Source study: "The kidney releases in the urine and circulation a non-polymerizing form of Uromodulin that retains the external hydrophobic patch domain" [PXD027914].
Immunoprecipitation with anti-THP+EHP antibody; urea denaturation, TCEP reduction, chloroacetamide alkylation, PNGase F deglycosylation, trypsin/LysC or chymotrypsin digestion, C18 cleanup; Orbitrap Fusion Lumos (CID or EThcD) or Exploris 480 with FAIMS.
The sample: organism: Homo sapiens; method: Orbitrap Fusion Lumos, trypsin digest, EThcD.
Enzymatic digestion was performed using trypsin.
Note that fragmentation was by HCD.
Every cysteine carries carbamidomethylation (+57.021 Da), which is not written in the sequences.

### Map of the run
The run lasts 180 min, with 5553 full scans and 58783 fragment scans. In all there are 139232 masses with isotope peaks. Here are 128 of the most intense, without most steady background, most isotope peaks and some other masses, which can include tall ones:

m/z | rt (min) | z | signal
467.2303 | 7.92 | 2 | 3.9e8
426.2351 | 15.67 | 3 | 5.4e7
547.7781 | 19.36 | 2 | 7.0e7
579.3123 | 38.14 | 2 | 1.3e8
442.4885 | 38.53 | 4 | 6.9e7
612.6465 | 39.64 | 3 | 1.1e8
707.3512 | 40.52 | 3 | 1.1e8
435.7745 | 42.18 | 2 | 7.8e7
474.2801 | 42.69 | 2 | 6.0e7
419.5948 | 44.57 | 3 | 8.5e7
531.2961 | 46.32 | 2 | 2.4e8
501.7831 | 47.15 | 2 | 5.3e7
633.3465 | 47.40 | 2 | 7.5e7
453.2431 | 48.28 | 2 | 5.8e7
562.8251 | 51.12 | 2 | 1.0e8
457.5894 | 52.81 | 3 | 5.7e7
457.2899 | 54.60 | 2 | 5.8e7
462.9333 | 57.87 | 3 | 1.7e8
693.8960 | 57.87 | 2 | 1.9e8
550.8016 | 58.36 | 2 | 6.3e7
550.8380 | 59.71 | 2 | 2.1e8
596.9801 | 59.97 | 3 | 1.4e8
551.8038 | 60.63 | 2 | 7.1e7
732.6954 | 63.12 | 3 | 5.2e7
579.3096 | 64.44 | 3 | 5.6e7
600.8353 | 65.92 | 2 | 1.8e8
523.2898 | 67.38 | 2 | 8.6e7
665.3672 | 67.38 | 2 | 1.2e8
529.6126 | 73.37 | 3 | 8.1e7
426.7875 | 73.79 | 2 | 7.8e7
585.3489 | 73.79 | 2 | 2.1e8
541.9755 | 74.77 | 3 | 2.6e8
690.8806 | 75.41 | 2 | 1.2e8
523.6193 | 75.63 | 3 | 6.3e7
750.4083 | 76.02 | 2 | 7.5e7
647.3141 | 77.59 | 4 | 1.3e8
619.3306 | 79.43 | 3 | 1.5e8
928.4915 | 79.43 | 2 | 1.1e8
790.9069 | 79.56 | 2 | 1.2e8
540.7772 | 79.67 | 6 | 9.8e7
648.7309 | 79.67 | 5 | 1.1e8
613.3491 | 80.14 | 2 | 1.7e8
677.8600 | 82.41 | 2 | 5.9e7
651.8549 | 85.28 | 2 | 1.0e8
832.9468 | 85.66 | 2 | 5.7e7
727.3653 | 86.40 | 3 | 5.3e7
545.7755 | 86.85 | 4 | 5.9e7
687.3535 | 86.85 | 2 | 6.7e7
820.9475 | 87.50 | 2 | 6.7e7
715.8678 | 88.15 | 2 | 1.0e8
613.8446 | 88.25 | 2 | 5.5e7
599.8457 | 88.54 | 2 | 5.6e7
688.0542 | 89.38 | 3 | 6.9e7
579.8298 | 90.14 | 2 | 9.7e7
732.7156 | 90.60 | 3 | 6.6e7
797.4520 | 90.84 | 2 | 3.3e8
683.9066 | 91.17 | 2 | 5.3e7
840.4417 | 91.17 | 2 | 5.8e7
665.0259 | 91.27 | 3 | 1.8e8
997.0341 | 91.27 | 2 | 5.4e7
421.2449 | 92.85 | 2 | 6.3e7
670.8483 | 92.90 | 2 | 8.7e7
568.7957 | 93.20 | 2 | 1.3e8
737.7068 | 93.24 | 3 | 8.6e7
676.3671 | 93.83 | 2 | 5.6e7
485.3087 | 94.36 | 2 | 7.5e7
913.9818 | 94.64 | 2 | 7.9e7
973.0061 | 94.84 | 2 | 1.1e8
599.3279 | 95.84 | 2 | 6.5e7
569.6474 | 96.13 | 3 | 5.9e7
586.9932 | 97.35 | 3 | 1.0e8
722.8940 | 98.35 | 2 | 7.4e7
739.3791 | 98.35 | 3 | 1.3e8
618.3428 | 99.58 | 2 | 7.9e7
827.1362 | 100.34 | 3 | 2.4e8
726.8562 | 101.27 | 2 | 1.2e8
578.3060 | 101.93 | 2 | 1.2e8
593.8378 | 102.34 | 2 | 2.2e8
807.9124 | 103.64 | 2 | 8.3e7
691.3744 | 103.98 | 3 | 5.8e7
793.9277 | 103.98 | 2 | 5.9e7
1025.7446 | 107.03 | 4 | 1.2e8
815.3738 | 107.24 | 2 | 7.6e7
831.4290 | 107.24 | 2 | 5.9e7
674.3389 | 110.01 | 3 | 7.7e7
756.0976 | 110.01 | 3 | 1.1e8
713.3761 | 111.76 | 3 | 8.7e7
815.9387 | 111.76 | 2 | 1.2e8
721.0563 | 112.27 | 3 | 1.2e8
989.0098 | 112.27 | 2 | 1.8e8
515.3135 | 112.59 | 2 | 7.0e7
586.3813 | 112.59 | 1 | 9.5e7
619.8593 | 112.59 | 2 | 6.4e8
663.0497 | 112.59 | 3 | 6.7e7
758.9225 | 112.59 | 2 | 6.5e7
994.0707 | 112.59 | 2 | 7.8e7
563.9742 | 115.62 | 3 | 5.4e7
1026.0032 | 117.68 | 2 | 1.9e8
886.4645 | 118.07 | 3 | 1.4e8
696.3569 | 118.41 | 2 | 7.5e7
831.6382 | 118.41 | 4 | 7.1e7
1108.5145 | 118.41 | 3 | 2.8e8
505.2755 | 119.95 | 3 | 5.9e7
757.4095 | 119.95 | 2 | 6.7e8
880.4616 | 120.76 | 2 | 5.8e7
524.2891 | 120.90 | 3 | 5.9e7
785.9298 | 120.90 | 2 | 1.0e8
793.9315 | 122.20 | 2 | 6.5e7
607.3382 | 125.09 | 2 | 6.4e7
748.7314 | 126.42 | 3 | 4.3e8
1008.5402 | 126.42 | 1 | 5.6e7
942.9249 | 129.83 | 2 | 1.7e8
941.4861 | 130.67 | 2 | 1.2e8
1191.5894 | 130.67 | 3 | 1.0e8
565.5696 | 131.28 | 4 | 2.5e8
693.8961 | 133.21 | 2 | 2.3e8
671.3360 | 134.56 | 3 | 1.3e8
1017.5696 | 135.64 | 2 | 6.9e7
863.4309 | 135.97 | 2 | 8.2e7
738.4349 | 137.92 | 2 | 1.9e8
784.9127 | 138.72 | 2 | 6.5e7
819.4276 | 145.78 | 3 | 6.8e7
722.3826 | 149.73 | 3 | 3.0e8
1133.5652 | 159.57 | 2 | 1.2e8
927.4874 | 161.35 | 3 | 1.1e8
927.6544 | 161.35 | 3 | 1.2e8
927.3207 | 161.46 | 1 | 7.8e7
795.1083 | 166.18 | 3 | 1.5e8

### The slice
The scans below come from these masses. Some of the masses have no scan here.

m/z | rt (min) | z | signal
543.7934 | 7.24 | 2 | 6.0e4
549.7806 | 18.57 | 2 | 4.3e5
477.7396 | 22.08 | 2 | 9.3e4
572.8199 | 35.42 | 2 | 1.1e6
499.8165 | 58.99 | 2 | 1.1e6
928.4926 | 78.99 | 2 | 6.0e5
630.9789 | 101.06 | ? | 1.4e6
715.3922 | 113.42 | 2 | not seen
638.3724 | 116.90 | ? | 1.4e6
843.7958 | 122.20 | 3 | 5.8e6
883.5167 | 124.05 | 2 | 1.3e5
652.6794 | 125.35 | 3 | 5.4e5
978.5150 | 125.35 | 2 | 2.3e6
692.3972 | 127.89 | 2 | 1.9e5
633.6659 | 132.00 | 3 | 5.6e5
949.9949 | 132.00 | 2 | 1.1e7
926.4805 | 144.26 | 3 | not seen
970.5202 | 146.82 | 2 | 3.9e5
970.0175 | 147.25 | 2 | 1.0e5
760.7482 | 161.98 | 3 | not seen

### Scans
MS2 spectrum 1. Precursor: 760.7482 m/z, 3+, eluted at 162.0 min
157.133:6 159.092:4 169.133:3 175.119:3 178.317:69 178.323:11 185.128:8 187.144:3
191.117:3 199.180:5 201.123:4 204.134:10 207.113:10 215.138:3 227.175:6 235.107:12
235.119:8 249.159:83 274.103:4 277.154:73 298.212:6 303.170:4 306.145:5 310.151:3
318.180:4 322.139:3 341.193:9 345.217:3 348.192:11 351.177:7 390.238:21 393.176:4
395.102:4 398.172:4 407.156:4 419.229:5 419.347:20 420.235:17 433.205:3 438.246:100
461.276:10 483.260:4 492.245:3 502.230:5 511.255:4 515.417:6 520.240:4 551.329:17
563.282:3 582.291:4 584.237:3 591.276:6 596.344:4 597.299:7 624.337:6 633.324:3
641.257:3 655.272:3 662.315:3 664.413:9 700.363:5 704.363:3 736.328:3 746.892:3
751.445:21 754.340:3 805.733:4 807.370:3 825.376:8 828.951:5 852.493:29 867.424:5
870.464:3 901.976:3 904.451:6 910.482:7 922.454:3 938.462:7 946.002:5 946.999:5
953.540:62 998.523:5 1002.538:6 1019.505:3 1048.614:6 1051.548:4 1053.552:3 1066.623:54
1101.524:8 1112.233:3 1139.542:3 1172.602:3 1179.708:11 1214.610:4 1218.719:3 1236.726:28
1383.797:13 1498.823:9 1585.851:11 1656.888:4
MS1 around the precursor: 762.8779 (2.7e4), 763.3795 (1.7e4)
Fragment annotation: y2 +GK at 204.134 | y3 +H at 341.193 | y4 +P at 438.246 | y5 +L at 551.329 | y6 +L at 664.413 | y7 +S at 751.445 | y8 +T at 852.493 | y9 +T at 953.540 | y10 +L at 1066.623 | y11 +L at 1179.708 | y12 +G at 1236.726 | y13 +F at 1383.797 | y14 +D at 1498.823 | y15 +S at 1585.851 | y16 +A at 1656.888 | y16^2 at 828.951 | y17^2 +Y at 910.482 | y18^2 +A at 946.002 | y19^2 +L at 1002.538 | b2 +YL at 277.154 | b3 +L at 390.238 | b4 +A at 461.276 | b5 +Y at 624.337 | b10 at 1101.524 | b11 +L at 1214.610 | y4-H2O at 420.235 | y10-H2O at 1048.614 | y12-H2O at 1218.719 | y17-NH3^2 at 901.976 | a2 at 249.159 | a5 at 596.344 | LA-CO internal at 157.133 | LA internal at 185.128 | LT-CO internal at 187.144 | LL-CO internal at 199.180 | SL internal at 201.123 | AY-CO internal at 207.113 | LT internal at 215.138 | LL internal at 227.175 | AY internal at 235.107 | PH internal at 235.119 | ASD internal at 274.103 | LLA internal at 298.212 | AYA internal at 306.145 | FGL internal at 318.180 | YAS internal at 322.139 | LAY internal at 348.192 | AYAS internal at 393.176 | SDFG internal at 407.156 | LAYA internal at 419.229 | DFGL internal at 433.205
Proposed sequence: YLLAYASDFGLLTTSLLPHGK
Estimated confidence: almost certain, 99%

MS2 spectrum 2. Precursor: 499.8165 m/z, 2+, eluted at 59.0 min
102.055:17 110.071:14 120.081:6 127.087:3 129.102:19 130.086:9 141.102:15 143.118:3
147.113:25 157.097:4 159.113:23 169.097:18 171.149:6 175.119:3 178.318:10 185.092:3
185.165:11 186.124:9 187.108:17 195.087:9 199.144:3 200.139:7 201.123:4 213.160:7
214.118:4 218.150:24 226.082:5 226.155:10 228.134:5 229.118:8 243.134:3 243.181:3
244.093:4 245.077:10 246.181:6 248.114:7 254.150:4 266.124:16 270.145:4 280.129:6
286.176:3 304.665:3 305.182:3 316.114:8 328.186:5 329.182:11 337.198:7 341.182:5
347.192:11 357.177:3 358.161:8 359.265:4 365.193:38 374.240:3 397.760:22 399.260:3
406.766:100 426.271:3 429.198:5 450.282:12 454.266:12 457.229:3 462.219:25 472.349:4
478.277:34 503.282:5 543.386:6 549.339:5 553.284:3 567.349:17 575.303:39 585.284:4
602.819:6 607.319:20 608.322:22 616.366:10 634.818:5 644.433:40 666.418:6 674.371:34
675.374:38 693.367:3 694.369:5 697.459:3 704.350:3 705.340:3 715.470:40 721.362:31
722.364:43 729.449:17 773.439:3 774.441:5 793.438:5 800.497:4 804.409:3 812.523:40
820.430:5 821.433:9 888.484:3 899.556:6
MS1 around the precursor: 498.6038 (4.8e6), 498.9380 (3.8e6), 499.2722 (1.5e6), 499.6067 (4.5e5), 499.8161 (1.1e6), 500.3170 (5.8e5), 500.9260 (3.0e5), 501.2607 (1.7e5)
Fragment annotation: y1 +K at 147.113 | y2 +V at 246.181 | y3 +L at 359.265 | y4 +L at 472.349 | y5 +A at 543.386 | y6 +T at 644.433 | y7 +A at 715.470 | y8 +P at 812.523 | y8^2 at 406.766 | y9 +S at 899.556 | y9^2 at 450.282 | b2 +VS at 187.108 | y1-H2O at 129.102 | y1-NH3 at 130.086 | y7-H2O at 697.459 | y8-H2O^2 at 397.760 | b2-H2O at 169.097 | a2 at 159.113 | PAT internal at 270.145 | TAL internal at 286.176 | PATA internal at 341.182 | SPAT internal at 357.177 | TALL internal at 399.260 | PATAL internal at 454.266 | PATALL internal at 567.349
Proposed sequence: VSPATALLVK
Estimated confidence: almost certain, 99%
Likely interfering peptide: HGAVLENVVIDEAK, 3+, precursor 498.60. Ions: b2 at 195.087 | y2 at 218.150 | b3 at 266.124 | y3 at 347.192 | b4 at 365.193 | y4 at 462.219 | b5 at 478.277 | y5 at 575.303 | b6 at 607.319 | y6 at 674.371 | b7 at 721.362 | y7 at 773.439 | b8 at 820.430

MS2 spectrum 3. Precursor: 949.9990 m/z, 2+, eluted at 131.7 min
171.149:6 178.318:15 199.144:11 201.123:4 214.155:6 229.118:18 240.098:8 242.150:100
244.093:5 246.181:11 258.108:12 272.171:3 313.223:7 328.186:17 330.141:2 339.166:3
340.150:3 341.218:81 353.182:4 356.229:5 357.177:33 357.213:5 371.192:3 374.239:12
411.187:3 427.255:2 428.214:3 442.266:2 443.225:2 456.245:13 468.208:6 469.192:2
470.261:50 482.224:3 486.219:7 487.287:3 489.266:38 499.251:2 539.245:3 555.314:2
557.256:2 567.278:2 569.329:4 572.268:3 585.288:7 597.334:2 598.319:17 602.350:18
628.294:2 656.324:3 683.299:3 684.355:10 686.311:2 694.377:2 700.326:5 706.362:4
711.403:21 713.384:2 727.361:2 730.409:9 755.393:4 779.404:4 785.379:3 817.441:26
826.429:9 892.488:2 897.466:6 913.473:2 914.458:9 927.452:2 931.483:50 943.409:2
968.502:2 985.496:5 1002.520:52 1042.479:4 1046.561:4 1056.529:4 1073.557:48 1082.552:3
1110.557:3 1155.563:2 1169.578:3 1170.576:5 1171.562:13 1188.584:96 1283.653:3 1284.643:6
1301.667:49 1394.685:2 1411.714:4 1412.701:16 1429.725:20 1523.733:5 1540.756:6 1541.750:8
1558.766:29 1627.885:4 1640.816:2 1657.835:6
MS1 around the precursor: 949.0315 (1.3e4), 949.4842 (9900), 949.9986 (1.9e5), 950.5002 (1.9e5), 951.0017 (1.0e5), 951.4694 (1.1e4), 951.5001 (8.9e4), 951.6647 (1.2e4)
Fragment annotation: y2 +VK at 246.181 | y3 +Q at 374.239 | y4 +D at 489.266 | y5 +I at 602.350 | y6 +Q at 730.409 | y7 +S at 817.441 | y8 +N at 931.483 | y9 +A at 1002.520 | y10 +A at 1073.557 | y11 +D at 1188.584 | y12 +L at 1301.667 | y13 +Q at 1429.725 | y14 +E at 1558.766 | y15 +V at 1657.835 | b2 +[Carbamyl]-VV at 242.150 | b3 +V at 341.218 | b4 +E at 470.261 | b5 +Q at 598.319 | b6 +L at 711.403 | b7 +D at 826.429 | b8 +A at 897.466 | b9 +A at 968.502 | b10 +N at 1082.552 | b11 +S at 1169.578 | y3-H2O at 356.229 | y3-NH3 at 357.213 | y6-NH3 at 713.384 | y8-H2O at 913.473 | y8-NH3 at 914.458 | y9-NH3 at 985.496 | y10-NH3 at 1056.529 | y11-H2O at 1170.576 | y11-NH3 at 1171.562 | y12-H2O at 1283.653 | y12-NH3 at 1284.643 | y13-H2O at 1411.714 | y13-NH3 at 1412.701 | y13-H2O^2 at 706.362 | y14-H2O at 1540.756 | y14-NH3 at 1541.750 | y15-NH3 at 1640.816 | b6-NH3 at 694.377 | a2 at 214.155 | a3 at 313.223 | a4 at 442.266 | VV-CO internal at 171.149 | VV internal at 199.144 | VE-CO internal at 201.123 | VE internal at 229.118 | EQ-H2O internal at 240.098 | DQ internal at 244.093 | EQ internal at 258.108 | VVE internal at 328.186 | NSQ internal at 330.141 | VEQ-H2O internal at 339.166 | EQL-H2O internal at 353.182 | VEQ internal at 357.177 | EQL internal at 371.192 | QLDA internal at 428.214 | NSQI internal at 443.225 | VVEQ internal at 456.245 | EQLD internal at 486.219
Proposed sequence: [Carbamyl]-VVVEQLDAANSQIDQVK
Estimated confidence: highly likely, 85%

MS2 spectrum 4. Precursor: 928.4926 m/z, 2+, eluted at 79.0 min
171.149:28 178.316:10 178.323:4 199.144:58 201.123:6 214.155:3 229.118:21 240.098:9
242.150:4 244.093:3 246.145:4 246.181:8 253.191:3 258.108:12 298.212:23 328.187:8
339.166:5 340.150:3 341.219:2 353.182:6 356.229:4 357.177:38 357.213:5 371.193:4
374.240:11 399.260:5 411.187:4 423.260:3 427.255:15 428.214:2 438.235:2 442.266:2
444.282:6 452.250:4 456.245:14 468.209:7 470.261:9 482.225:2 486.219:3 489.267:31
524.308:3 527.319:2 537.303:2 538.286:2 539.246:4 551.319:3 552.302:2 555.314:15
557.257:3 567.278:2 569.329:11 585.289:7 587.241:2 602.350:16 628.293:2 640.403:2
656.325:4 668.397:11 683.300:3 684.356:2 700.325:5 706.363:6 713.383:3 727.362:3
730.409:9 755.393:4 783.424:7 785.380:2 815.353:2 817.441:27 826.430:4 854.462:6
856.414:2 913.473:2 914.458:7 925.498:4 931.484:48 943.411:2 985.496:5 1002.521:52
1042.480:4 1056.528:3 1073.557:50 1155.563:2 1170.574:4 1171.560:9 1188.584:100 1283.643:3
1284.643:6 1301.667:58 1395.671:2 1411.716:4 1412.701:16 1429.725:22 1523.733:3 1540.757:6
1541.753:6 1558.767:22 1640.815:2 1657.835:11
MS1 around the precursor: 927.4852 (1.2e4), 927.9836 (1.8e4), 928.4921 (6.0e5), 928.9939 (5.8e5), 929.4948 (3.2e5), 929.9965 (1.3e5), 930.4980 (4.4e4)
Relative to scan 3, the neutral mass is about 43.01 Da lighter. The peaks in common include that scan's y8, y9, y10, y11, y12, y13, y14 and y15. Shifted by that mass: that scan's b3 to 298.212, b4 to 427.255, b5 to 555.314, b6 to 668.397, b7 to 783.424.
Fragment annotation: y2 +VK at 246.181 | y3 +Q at 374.240 | y4 +D at 489.267 | y5 +I at 602.350 | y6 +Q at 730.409 | y7 +S at 817.441 | y8 +N at 931.484 | y9 +A at 1002.521 | y10 +A at 1073.557 | y11 +D at 1188.584 | y12 +L at 1301.667 | y13 +Q at 1429.725 | y14 +E at 1558.767 | y15 +V at 1657.835 | b2 +VV at 199.144 | b3 +V at 298.212 | b4 +E at 427.255 | b5 +Q at 555.314 | b6 +L at 668.397 | b7 +D at 783.424 | b8 +A at 854.462 | b9 +A at 925.498 | y3-H2O at 356.229 | y3-NH3 at 357.213 | y6-NH3 at 713.383 | y8-H2O at 913.473 | y8-NH3 at 914.458 | y9-NH3 at 985.496 | y10-NH3 at 1056.528 | y11-H2O at 1170.574 | y11-NH3 at 1171.560 | y12-NH3 at 1284.643 | y13-H2O at 1411.716 | y13-NH3 at 1412.701 | y13-H2O^2 at 706.363 | y14-H2O at 1540.757 | y14-NH3 at 1541.753 | y15-NH3 at 1640.815 | b5-H2O at 537.303 | b5-NH3 at 538.286 | a2 at 171.149 | a4 at 399.260 | a5 at 527.319 | a6 at 640.403 | VE-CO internal at 201.123 | QL-CO internal at 214.155 | VE internal at 229.118 | EQ-H2O internal at 240.098 | QL internal at 242.150 | DQ internal at 244.093 | EQ internal at 258.108 | VVE internal at 328.187 | VEQ-H2O internal at 339.166 | EQL-H2O internal at 353.182 | VEQ internal at 357.177 | EQL internal at 371.193 | QLDA internal at 428.214 | VVEQ internal at 456.245 | VEQL internal at 470.261 | EQLD internal at 486.219
Proposed sequence: VVVEQLDAANSQIDQVK
Estimated confidence: almost certain, 99%

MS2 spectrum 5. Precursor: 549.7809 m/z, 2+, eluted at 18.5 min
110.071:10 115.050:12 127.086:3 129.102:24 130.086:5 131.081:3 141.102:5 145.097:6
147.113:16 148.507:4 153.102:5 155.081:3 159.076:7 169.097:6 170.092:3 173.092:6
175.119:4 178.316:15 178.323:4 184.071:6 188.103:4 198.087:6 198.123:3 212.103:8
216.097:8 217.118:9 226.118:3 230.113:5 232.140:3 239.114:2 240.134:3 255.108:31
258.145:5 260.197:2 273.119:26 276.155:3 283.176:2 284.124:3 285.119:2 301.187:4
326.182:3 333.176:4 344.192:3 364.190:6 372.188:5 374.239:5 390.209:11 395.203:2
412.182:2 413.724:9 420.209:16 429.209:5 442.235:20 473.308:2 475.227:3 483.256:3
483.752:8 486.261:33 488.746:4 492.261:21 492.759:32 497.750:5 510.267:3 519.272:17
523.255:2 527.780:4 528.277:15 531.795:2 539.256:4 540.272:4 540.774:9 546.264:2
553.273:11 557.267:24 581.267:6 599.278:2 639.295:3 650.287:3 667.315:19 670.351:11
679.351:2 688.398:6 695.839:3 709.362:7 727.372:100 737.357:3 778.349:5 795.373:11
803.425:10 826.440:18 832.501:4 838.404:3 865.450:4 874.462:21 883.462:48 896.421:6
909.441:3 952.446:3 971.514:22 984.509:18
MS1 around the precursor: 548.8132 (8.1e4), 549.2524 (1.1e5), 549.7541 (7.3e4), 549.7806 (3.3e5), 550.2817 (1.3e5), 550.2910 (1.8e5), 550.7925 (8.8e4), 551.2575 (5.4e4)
Fragment annotation: y1 +K at 147.113 | y2 +E at 276.155 | y3 +G at 333.176 | y4 +S at 420.209 | y5 +H at 557.267 | y6 +L at 670.351 | y7 +G at 727.372 | y7^2 at 364.190 | y8 +V at 826.440 | y8^2 at 413.724 | y9 +G at 883.462 | y9^2 at 442.235 | y10 +T at 984.509 | y10^2 at 492.759 | b1 +[Carbamyl]-A at 115.050 | b2 +T at 216.097 | b3 +G at 273.119 | b4 +V at 372.188 | b5 +G at 429.209 | b7 +LH at 679.351 | b10 +SGE at 952.446 | y1-H2O at 129.102 | y1-NH3 at 130.086 | y2-H2O at 258.145 | y5-H2O at 539.256 | y7-H2O at 709.362 | y9-H2O at 865.450 | y10-H2O^2 at 483.752 | b2-H2O at 198.087 | b3-H2O at 255.108 | a2 at 188.103 | a4 at 344.192 | parent-H2O^2 at 540.774 | TG-CO internal at 131.081 | TG internal at 159.076 | GLHS internal at 395.203 | H immonium at 110.071
Proposed sequence: [Carbamyl]-ATGVGLHSGEK
Estimated confidence: highly likely, 85%

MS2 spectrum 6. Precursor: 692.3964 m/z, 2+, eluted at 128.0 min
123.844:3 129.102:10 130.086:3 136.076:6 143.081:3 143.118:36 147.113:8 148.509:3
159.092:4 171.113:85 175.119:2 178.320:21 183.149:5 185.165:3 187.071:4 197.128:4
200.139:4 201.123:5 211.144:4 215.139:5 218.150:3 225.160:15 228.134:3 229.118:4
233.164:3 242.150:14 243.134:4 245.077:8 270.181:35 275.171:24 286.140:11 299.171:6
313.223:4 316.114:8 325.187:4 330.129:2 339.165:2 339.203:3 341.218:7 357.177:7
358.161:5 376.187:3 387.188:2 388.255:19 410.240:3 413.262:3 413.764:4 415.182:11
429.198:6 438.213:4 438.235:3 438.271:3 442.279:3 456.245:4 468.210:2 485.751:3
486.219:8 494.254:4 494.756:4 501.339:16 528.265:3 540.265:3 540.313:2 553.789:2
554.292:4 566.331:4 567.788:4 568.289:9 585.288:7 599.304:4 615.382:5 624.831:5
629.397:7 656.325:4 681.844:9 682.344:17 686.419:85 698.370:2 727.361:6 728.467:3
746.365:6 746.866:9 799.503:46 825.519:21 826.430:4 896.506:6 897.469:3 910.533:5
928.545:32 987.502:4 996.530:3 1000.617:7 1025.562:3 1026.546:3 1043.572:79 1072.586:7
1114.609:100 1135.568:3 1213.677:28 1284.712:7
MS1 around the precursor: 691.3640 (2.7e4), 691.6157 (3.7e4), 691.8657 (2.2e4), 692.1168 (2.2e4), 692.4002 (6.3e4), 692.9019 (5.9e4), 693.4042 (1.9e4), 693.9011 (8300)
Fragment annotation: y1 +K at 147.113 | y2 +A at 218.150 | y3 +G at 275.171 | y4 +L at 388.255 | y5 +L at 501.339 | y6 +Q at 629.397 | y7 +G at 686.419 | y8 +I at 799.503 | y9 +E at 928.545 | y10 +D at 1043.572 | y11 +A at 1114.609 | y12 +V at 1213.677 | y13 +A at 1284.712 | b2 +VA at 171.113 | b3 +V at 270.181 | b4 +A at 341.218 | b5 +D at 456.245 | b6 +E at 585.288 | b7 +I at 698.370 | b10 +GQL at 996.530 | y1-H2O at 129.102 | y1-NH3 at 130.086 | y2-H2O at 200.139 | y2-NH3 at 201.123 | y9-H2O at 910.533 | y10-H2O at 1025.562 | y10-NH3 at 1026.546 | b5-H2O at 438.235 | a2 at 143.118 | a4 at 313.223 | AD internal at 187.071 | QL internal at 242.150 | DE internal at 245.077 | VAD internal at 286.140 | IGQ internal at 299.171 | ADE internal at 316.114 | AVAD internal at 357.177 | DEI internal at 358.161 | VADE internal at 415.182 | ADEI internal at 429.198
Proposed sequence: VAVADEIGQLLGAK
Estimated confidence: almost certain, 99%
Likely interfering peptide: IEHAHQGTLFLDEVESMPINLQIK, 4+, precursor 691.36. Ions: b2 at 243.134 | y5 at 615.382 | y6 at 728.467 | y7 at 825.519 | b9 at 987.502

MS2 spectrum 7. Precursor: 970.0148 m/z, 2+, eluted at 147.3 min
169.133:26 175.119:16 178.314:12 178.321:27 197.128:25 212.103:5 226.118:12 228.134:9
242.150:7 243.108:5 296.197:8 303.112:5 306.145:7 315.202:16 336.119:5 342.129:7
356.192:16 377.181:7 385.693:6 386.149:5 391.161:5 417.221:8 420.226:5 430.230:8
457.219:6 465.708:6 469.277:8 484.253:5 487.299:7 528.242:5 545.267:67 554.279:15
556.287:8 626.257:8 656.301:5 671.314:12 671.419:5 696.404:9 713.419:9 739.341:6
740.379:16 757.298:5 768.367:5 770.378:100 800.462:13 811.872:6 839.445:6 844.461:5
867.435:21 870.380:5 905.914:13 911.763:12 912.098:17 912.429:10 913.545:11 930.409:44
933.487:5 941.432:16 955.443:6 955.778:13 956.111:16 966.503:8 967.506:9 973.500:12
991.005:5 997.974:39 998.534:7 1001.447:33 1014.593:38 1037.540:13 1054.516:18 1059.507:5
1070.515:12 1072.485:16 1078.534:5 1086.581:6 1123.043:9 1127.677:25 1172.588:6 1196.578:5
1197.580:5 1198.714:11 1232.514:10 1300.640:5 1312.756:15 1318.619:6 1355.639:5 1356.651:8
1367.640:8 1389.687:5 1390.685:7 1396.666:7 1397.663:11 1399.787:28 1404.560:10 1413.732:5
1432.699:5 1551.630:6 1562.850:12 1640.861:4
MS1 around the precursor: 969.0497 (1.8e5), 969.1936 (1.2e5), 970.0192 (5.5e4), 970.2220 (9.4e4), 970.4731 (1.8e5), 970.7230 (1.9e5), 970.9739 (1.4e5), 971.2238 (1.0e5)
Fragment annotation: y1 +R at 175.119 | y5 at 487.299 | y7 +AL at 671.419 | y8 +E at 800.462 | y9 +L at 913.545 | y10 +T at 1014.593 | y11 +I at 1127.677 | y12 +A at 1198.714 | y13 +N at 1312.756 | y14 +S at 1399.787 | y15 +Y at 1562.850 | b3 +TGF at 306.145 | b4 +A at 377.181
Proposed sequence: TGFAYSNAITLEALGLAAR
Estimated confidence: almost certain, 99%
Likely interfering peptide: INQLQVLQTLQTTRDENIFAFGDCAACPQPGTDR, 4+, precursor 970.22. Ions: b2 at 228.134 | b3 at 356.192 | b4 at 469.277 | y5 at 545.267 | b6 at 696.404 | y7 at 770.378 | y8 at 930.409 | y9 at 1001.447 | y10 at 1072.485 | y11 at 1232.514 | y13 at 1404.560 | y14 at 1551.630

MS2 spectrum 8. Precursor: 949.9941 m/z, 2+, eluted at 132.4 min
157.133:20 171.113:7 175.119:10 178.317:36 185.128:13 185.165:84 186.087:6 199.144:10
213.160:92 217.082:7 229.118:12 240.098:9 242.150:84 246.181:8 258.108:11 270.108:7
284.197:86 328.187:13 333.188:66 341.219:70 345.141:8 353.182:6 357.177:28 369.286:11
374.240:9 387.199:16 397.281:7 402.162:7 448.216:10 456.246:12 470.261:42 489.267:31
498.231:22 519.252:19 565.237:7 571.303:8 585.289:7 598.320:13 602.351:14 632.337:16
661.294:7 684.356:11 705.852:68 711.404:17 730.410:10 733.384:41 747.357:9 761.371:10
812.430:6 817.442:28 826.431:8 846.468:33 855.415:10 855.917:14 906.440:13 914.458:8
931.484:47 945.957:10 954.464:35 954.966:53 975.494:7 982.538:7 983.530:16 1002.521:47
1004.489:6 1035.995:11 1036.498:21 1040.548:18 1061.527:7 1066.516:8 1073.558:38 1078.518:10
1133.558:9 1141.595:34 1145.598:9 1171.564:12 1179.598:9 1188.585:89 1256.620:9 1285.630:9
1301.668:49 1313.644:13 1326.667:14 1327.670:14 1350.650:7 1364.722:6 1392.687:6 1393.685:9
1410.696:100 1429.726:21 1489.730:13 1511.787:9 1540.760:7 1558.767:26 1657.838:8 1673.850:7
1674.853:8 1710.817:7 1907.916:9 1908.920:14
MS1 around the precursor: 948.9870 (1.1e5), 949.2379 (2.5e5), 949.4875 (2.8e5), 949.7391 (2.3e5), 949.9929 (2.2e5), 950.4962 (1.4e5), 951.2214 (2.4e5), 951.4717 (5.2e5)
Same precursor as scan 3. Recurring here: scan 3's y8, y9, y10, y11, y12, y13, y14 and y15.
Fragment annotation: y2 +VK at 246.181 | y3 +Q at 374.240 | y4 +D at 489.267 | y5 +I at 602.351 | y6 +Q at 730.410 | y7 +S at 817.442 | y8 +N at 931.484 | y9 +A at 1002.521 | y10 +A at 1073.558 | y11 +D at 1188.585 | y12 +L at 1301.668 | y13 +Q at 1429.726 | y14 +E at 1558.767 | y15 +V at 1657.838 | b2 +[Carbamyl]-VV at 242.150 | b3 +V at 341.219 | b4 +E at 470.261 | b5 +Q at 598.320 | b6 +L at 711.404 | b7 +D at 826.431 | y8-NH3 at 914.458 | y11-NH3 at 1171.564 | y14-H2O at 1540.760 | b13-NH3 at 1393.685 | DAA internal at 258.108 | VVE internal at 328.187 | VEQ internal at 357.177 | VVEQ internal at 456.246
Proposed sequence: [Carbamyl]-VVVEQLDAANSQIDQVK
Estimated confidence: highly likely, 85%

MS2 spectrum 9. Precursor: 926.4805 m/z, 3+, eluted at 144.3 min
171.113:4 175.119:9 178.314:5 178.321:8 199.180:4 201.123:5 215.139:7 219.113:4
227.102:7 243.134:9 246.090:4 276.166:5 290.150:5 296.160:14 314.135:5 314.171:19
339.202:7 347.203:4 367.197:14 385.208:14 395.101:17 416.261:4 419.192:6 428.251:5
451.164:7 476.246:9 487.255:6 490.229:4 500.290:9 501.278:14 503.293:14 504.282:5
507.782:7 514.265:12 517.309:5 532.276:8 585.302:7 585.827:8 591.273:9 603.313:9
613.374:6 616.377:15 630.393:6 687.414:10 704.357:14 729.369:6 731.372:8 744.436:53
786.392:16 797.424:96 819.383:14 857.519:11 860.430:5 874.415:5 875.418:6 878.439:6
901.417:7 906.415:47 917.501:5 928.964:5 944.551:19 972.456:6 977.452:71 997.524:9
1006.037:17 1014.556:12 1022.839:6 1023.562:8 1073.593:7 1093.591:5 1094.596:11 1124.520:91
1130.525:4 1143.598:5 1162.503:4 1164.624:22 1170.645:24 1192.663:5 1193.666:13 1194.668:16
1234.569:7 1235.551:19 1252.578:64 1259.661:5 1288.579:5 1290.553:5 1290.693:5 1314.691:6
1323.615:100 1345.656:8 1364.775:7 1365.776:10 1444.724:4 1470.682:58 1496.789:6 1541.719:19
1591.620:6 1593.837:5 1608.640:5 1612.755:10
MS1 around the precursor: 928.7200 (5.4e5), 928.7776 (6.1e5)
Fragment annotation: nothing assigned
Proposed sequence: unassigned

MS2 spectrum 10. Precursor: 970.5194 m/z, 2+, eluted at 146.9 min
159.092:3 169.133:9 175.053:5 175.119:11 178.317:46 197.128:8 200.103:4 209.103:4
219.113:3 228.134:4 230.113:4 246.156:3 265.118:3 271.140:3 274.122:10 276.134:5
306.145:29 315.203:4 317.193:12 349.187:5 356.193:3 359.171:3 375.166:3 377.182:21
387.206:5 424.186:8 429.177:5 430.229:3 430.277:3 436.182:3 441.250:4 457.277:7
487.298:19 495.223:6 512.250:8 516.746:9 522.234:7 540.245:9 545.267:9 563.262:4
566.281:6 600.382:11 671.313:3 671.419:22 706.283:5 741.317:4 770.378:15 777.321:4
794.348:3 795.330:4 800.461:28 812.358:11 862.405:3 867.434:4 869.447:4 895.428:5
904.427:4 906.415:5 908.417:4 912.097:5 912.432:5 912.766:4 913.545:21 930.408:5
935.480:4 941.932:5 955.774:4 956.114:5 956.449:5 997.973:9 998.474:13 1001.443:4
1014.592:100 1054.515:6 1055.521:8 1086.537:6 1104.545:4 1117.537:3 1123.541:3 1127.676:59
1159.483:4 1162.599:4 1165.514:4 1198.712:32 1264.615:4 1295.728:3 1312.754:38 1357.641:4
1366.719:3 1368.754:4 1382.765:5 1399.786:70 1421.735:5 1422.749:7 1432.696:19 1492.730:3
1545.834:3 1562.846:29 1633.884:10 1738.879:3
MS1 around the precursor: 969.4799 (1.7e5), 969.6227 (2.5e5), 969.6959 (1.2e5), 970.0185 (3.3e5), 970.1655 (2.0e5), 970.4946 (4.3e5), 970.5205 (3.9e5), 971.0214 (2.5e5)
Fragment annotation: y1 +R at 175.119 | y2 +A at 246.156 | y3 +A at 317.193 | y4 +L at 430.277 | y5 +G at 487.298 | y6 +L at 600.382 | y7 +A at 671.419 | y8 +E at 800.461 | y9 +L at 913.545 | y9^2 at 457.277 | y10 +T at 1014.592 | y11 +I at 1127.676 | y12 +A at 1198.712 | y13 +N at 1312.754 | y14 +S at 1399.786 | y15 +Y at 1562.846 | y16 +A at 1633.884 | b3 +TGF at 306.145 | b4 +A at 377.182 | b5 +Y at 540.245 | b7 +SN at 741.317 | b8 +A at 812.358 | y13-NH3 at 1295.728 | y14-NH3 at 1382.765 | y15-NH3 at 1545.834 | b4-H2O at 359.171 | b5-H2O at 522.234 | b8-H2O at 794.348 | b8-NH3 at 795.330 | b9-NH3 at 908.417 | b15-NH3 at 1492.730 | a4 at 349.187 | a5 at 512.250 | FA internal at 219.113 | GFA internal at 276.134 | AYSN internal at 436.182
Proposed sequence: TGFAYSNAITLEALGLAAR isolated at M+1
Estimated confidence: almost certain, 99%

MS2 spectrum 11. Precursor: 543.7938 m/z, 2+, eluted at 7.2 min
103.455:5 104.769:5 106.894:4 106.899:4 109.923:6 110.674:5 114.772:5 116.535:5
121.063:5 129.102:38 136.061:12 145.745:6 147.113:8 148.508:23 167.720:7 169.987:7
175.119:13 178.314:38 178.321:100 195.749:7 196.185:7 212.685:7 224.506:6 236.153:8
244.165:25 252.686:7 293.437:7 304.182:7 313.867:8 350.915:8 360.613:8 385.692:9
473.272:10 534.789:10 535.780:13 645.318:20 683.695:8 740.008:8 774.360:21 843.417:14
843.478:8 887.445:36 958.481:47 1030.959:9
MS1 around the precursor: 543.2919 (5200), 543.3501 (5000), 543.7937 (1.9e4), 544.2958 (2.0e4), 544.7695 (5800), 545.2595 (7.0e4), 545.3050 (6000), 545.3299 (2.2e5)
Fragment annotation: y1 +K at 147.113 | y2 +P at 244.165 | y4 +QT at 473.272 | y6 +GD at 645.318 | y7 +E at 774.360 | y8 +L at 887.445 | y9 +A at 958.481 | b8 at 843.417 | y1-H2O at 129.102 | parent-H2O^2 at 534.789
Proposed sequence: KALEGDQTPK
Estimated confidence: almost certain, 99%

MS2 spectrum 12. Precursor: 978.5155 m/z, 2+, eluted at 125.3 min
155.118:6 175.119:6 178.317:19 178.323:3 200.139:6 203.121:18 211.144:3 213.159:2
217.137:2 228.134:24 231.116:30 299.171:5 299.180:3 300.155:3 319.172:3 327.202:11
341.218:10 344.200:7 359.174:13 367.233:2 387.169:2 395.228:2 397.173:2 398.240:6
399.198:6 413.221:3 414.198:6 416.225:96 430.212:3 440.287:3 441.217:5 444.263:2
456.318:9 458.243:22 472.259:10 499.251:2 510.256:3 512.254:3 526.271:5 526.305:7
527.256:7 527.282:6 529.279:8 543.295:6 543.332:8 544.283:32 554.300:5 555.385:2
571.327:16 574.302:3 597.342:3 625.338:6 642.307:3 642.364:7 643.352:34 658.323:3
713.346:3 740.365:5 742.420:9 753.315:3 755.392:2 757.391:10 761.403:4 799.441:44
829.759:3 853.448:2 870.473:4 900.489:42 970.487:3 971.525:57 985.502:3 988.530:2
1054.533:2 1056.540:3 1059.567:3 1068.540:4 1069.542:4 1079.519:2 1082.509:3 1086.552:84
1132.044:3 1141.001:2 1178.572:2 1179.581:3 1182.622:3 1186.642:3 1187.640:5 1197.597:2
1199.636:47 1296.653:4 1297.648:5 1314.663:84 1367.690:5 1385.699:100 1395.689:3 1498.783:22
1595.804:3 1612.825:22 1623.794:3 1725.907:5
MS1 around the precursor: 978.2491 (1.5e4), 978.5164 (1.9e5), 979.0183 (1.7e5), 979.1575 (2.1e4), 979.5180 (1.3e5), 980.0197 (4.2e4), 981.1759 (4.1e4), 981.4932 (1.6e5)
Fragment annotation: y1 +R at 175.119 | y3 +GS at 319.172 | y4 +P at 416.225 | y5 +Q at 544.283 | y6 +V at 643.352 | y7 +V at 742.420 | y8 +G at 799.441 | y9 +T at 900.489 | y10 +A at 971.525 | y11 +D at 1086.552 | y12 +L at 1199.636 | y13 +D at 1314.663 | y14 +A at 1385.699 | y15 +L at 1498.783 | y16 +N at 1612.825 | y17 +I at 1725.907 | b2 +VM at 231.116 | b3 +I at 344.200 | b4 +N at 458.243 | b5 +L at 571.327 | b6 +A at 642.364 | b7 +D at 757.391 | b8 +L at 870.473 | b9 +D at 985.502 | b10 +A at 1056.540 | y4-NH3 at 399.198 | y5-H2O at 526.271 | y5-NH3 at 527.256 | y11-H2O at 1068.540 | y13-NH3 at 1297.648 | y14-H2O at 1367.690 | y16-NH3 at 1595.804 | b4-NH3 at 441.217 | b5-NH3 at 554.300 | b6-NH3 at 625.338 | b7-NH3 at 740.365 | b8-NH3 at 853.448 | b13-NH3 at 1296.653 | a2 at 203.121 | a5 at 543.332 | IN-CO internal at 200.139 | IN internal at 228.134 | NLA internal at 299.171 | LAD internal at 300.155 | VVQ internal at 327.202 | INL internal at 341.218 | MIN internal at 359.174 | NLAD internal at 414.198 | MINL internal at 472.259 | y11-H2O+i at 1069.542
Proposed sequence: VMINLADLDATGVVQPGSR
Estimated confidence: almost certain, 99%

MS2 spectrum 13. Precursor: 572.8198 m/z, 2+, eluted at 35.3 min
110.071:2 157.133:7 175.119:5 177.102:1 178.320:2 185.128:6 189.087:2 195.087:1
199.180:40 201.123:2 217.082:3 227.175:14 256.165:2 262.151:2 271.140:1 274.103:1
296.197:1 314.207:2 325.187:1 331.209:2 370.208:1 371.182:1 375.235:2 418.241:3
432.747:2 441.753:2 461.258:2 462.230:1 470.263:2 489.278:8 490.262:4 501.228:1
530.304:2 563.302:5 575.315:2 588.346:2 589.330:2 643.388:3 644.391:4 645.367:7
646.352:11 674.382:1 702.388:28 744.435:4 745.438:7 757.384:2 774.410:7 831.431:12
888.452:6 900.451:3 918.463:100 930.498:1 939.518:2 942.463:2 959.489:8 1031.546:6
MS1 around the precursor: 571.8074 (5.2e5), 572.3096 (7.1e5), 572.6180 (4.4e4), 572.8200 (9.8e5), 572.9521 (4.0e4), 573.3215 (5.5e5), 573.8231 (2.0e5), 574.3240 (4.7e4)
Fragment annotation: y1 +R at 175.119 | y3 +GV at 331.209 | y4 +S at 418.241 | y5 +A at 489.278 | y6 +V at 588.346 | y7 +G at 645.367 | y8 +G at 702.388 | y9 +E at 831.431 | y10 +S at 918.463 | y11 +I at 1031.546 | b2 +II at 227.175 | b3 +S at 314.207 | y10-H2O at 900.451 | b3-H2O at 296.197 | a2 at 199.180 | SE-CO internal at 189.087 | IS internal at 201.123 | SE internal at 217.082 | SEG internal at 274.103
Proposed sequence: IISEGGVASGVR
Estimated confidence: about even, 50%
Next best: ILSEGGVASGVR [about even, 50%]

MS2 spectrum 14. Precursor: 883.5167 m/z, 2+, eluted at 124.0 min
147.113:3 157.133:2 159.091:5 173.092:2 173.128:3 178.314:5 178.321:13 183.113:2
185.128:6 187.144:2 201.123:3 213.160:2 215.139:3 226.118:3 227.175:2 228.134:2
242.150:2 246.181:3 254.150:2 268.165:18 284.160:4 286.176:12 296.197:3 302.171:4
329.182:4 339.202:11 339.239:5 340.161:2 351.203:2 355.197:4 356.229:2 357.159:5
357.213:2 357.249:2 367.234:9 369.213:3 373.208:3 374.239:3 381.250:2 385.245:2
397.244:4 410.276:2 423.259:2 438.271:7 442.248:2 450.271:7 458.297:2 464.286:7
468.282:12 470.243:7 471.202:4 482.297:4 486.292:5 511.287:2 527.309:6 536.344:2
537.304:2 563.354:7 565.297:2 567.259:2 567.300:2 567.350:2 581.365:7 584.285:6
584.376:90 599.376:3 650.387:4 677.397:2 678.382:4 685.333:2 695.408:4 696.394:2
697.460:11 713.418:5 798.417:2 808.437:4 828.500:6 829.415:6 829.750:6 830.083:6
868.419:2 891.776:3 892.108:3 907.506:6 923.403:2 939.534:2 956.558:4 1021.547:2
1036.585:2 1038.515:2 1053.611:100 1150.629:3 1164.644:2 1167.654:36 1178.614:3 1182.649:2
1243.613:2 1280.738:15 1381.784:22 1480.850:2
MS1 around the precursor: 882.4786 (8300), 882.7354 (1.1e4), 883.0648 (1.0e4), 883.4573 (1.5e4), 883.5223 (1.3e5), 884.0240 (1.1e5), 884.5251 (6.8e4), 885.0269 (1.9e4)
Fragment annotation: y1 +K at 147.113 | y2 +V at 246.181 | y3 +Q at 374.239 | y5 +PL at 584.376 | y6 +I at 697.460 | y7 +M at 828.500 | y8 +Q at 956.558 | y9 +P at 1053.611 | y9^2 at 527.309 | y10 +N at 1167.654 | y11 +L at 1280.738 | y12 +T at 1381.784 | y13 +V at 1480.850 | b2 +LA at 185.128 | b3 +T at 286.176 | b4 +V at 385.245 | b5 +T at 486.292 | b6 +L at 599.376 | b7 +N at 713.418 | b11 at 1182.649 | y3-H2O at 356.229 | y3-NH3 at 357.213 | y5-NH3 at 567.350 | y8-NH3 at 939.534 | y9-NH3 at 1036.585 | y10-NH3 at 1150.629 | b3-H2O at 268.165 | b4-H2O at 367.234 | b5-H2O at 468.282 | b6-H2O at 581.365 | b7-H2O at 695.408 | b7-NH3 at 696.394 | b11-H2O at 1164.644 | a2 at 157.133 | a4 at 357.249 | a5 at 458.297 | AT internal at 173.092 | TV-CO internal at 173.128 | TV-H2O internal at 183.113 | TL-CO internal at 187.144 | TV internal at 201.123 | TL internal at 215.139 | PQ internal at 226.118 | LN internal at 228.134 | LQ internal at 242.150 | TVT-H2O internal at 284.160 | TVT internal at 302.171 | TLN internal at 329.182 | PLQ internal at 339.202 | NPQ internal at 340.161 | PQM internal at 357.159 | ATVT internal at 373.208 | PLQV internal at 438.271 | PQMI internal at 470.243 | NPQM internal at 471.202
Proposed sequence: LATVTLNPQMIPLQVK
Estimated confidence: more likely than not, 65%
Next best: LATVTLNPQMLPLNIK [less likely, 30%]

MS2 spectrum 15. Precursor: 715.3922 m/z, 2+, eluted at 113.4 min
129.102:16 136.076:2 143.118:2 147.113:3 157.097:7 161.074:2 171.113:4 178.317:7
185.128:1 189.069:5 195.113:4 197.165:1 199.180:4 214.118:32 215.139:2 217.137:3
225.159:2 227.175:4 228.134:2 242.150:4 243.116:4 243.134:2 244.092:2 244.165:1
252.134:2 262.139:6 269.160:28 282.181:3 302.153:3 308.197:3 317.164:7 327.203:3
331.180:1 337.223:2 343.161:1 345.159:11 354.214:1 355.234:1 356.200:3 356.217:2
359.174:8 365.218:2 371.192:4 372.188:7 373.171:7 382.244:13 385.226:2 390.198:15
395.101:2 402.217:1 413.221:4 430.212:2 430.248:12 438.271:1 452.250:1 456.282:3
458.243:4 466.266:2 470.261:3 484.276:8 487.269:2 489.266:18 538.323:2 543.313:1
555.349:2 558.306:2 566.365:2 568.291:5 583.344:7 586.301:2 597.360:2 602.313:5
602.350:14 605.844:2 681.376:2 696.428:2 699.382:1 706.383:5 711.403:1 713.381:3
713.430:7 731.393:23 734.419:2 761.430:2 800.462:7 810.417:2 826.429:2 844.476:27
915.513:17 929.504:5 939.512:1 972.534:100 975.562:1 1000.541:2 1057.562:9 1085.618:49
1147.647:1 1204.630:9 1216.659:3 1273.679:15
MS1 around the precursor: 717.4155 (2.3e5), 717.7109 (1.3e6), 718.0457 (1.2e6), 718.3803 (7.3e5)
Fragment annotation: y1 +K at 147.113 | y2 +D at 262.139 | y3 +Q at 390.198 | y4 +V at 489.266 | y5 +L at 602.350 | y6 +E at 731.393 | y7 +I at 844.476 | y8 +A at 915.513 | y9 +G at 972.534 | y10 +L at 1085.618 | y10^2 at 543.313 | y11 +M at 1216.659 | y12 +G at 1273.679 | b2 +GV at 157.097 | b3 +G at 214.118 | b4 +M at 345.159 | b5 +L at 458.243 | b7 +GA at 586.301 | b8 +I at 699.382 | y3-H2O at 372.188 | y3-NH3 at 373.171 | y6-H2O at 713.381 | b7-H2O at 568.291 | b8-H2O at 681.376 | b9-H2O at 810.417 | a2 at 129.102 | a4 at 317.164 | a5 at 430.248 | a7 at 558.306 | parent-H2O^2 at 706.383 | LG-CO internal at 143.118 | GM-CO internal at 161.074 | LG internal at 171.113 | AI internal at 185.128 | GM internal at 189.069 | IE-CO internal at 215.139 | VQ internal at 228.134 | LGA internal at 242.150 | IE internal at 243.134 | QD internal at 244.092 | GML internal at 302.153 | VQD internal at 343.161 | LGAI internal at 355.234 | IEL internal at 356.217 | GMLG internal at 359.174 | GAIE internal at 371.192 | ELVQ internal at 470.261
Proposed sequence: GVGMLGAIELVQDK
Estimated confidence: almost certain, 99%
Likely interfering peptide: LLFGAESPLLSAGR, 2+, precursor 715.90. Ions: b2 at 227.175 | y7 at 713.430 | y8 at 800.462 | y9 at 929.504 | y10 at 1000.541 | y11 at 1057.562 | y12 at 1204.630

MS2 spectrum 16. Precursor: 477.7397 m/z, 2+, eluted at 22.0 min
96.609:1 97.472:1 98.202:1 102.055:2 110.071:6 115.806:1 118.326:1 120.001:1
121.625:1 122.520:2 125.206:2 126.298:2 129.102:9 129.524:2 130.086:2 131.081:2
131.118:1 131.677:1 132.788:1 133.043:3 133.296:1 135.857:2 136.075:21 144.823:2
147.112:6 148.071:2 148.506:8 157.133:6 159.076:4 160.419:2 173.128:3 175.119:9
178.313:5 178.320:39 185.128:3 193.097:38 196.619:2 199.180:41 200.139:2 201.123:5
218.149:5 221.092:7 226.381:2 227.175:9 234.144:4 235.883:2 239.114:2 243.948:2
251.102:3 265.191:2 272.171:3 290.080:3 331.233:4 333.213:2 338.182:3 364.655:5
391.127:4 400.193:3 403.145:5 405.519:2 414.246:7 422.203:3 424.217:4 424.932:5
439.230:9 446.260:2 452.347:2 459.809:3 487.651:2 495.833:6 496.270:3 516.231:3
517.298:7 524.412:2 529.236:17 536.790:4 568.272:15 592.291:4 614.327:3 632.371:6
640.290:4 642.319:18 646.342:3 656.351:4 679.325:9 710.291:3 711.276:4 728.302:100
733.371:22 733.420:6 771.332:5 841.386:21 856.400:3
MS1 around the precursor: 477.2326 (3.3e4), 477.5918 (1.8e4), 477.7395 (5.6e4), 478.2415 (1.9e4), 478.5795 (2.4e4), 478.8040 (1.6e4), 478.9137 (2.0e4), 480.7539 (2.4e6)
Fragment annotation: y1 +R at 175.119 | y2 +Y at 338.182 | y3 +T at 439.230 | y4 +E at 568.272 | y5 +C at 728.302 | y5^2 at 364.655 | y6 +I at 841.386 | b2 +II at 227.175 | y3-NH3 at 422.203 | y5-H2O at 710.291 | y5-NH3 at 711.276 | a2 at 199.180 | CET internal at 391.127 | E immonium at 102.055 | C(cam) immonium at 133.043 | Y immonium at 136.075
Proposed sequence: IICETYR
Estimated confidence: almost certain, 99%
Likely interfering peptide: GYSEADIAK, 2+, precursor 477.23. Ions: y1 at 147.112 | y2 at 218.149 | b2 at 221.092 | y3 at 331.233 | y4 at 446.260 | y5 at 517.298 | y6 at 646.342 | y7 at 733.371

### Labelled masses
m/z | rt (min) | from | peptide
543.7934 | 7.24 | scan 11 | KALEGDQTPK
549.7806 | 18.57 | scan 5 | [Carbamyl]-ATGVGLHSGEK
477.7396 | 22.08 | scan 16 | IICETYR
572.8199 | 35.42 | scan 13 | IISEGGVASGVR (I or L uncertain)
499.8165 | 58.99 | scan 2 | VSPATALLVK
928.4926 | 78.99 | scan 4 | VVVEQLDAANSQIDQVK
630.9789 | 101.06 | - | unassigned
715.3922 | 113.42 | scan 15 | GVGMLGAIELVQDK
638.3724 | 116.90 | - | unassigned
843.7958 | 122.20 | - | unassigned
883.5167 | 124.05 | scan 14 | LATVTLNPQMIPLQVK (uncertain)
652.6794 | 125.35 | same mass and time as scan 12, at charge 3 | VMINLADLDATGVVQPGSR
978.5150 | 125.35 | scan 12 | VMINLADLDATGVVQPGSR
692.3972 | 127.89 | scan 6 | VAVADEIGQLLGAK
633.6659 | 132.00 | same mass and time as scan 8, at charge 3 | [Carbamyl]-VVVEQLDAANSQIDQVK
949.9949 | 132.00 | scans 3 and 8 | [Carbamyl]-VVVEQLDAANSQIDQVK
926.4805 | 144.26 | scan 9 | unassigned
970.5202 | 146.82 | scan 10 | TGFAYSNAITLEALGLAAR isolated at M+1
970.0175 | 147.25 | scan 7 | TGFAYSNAITLEALGLAAR
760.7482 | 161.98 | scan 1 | YLLAYASDFGLLTTSLLPHGK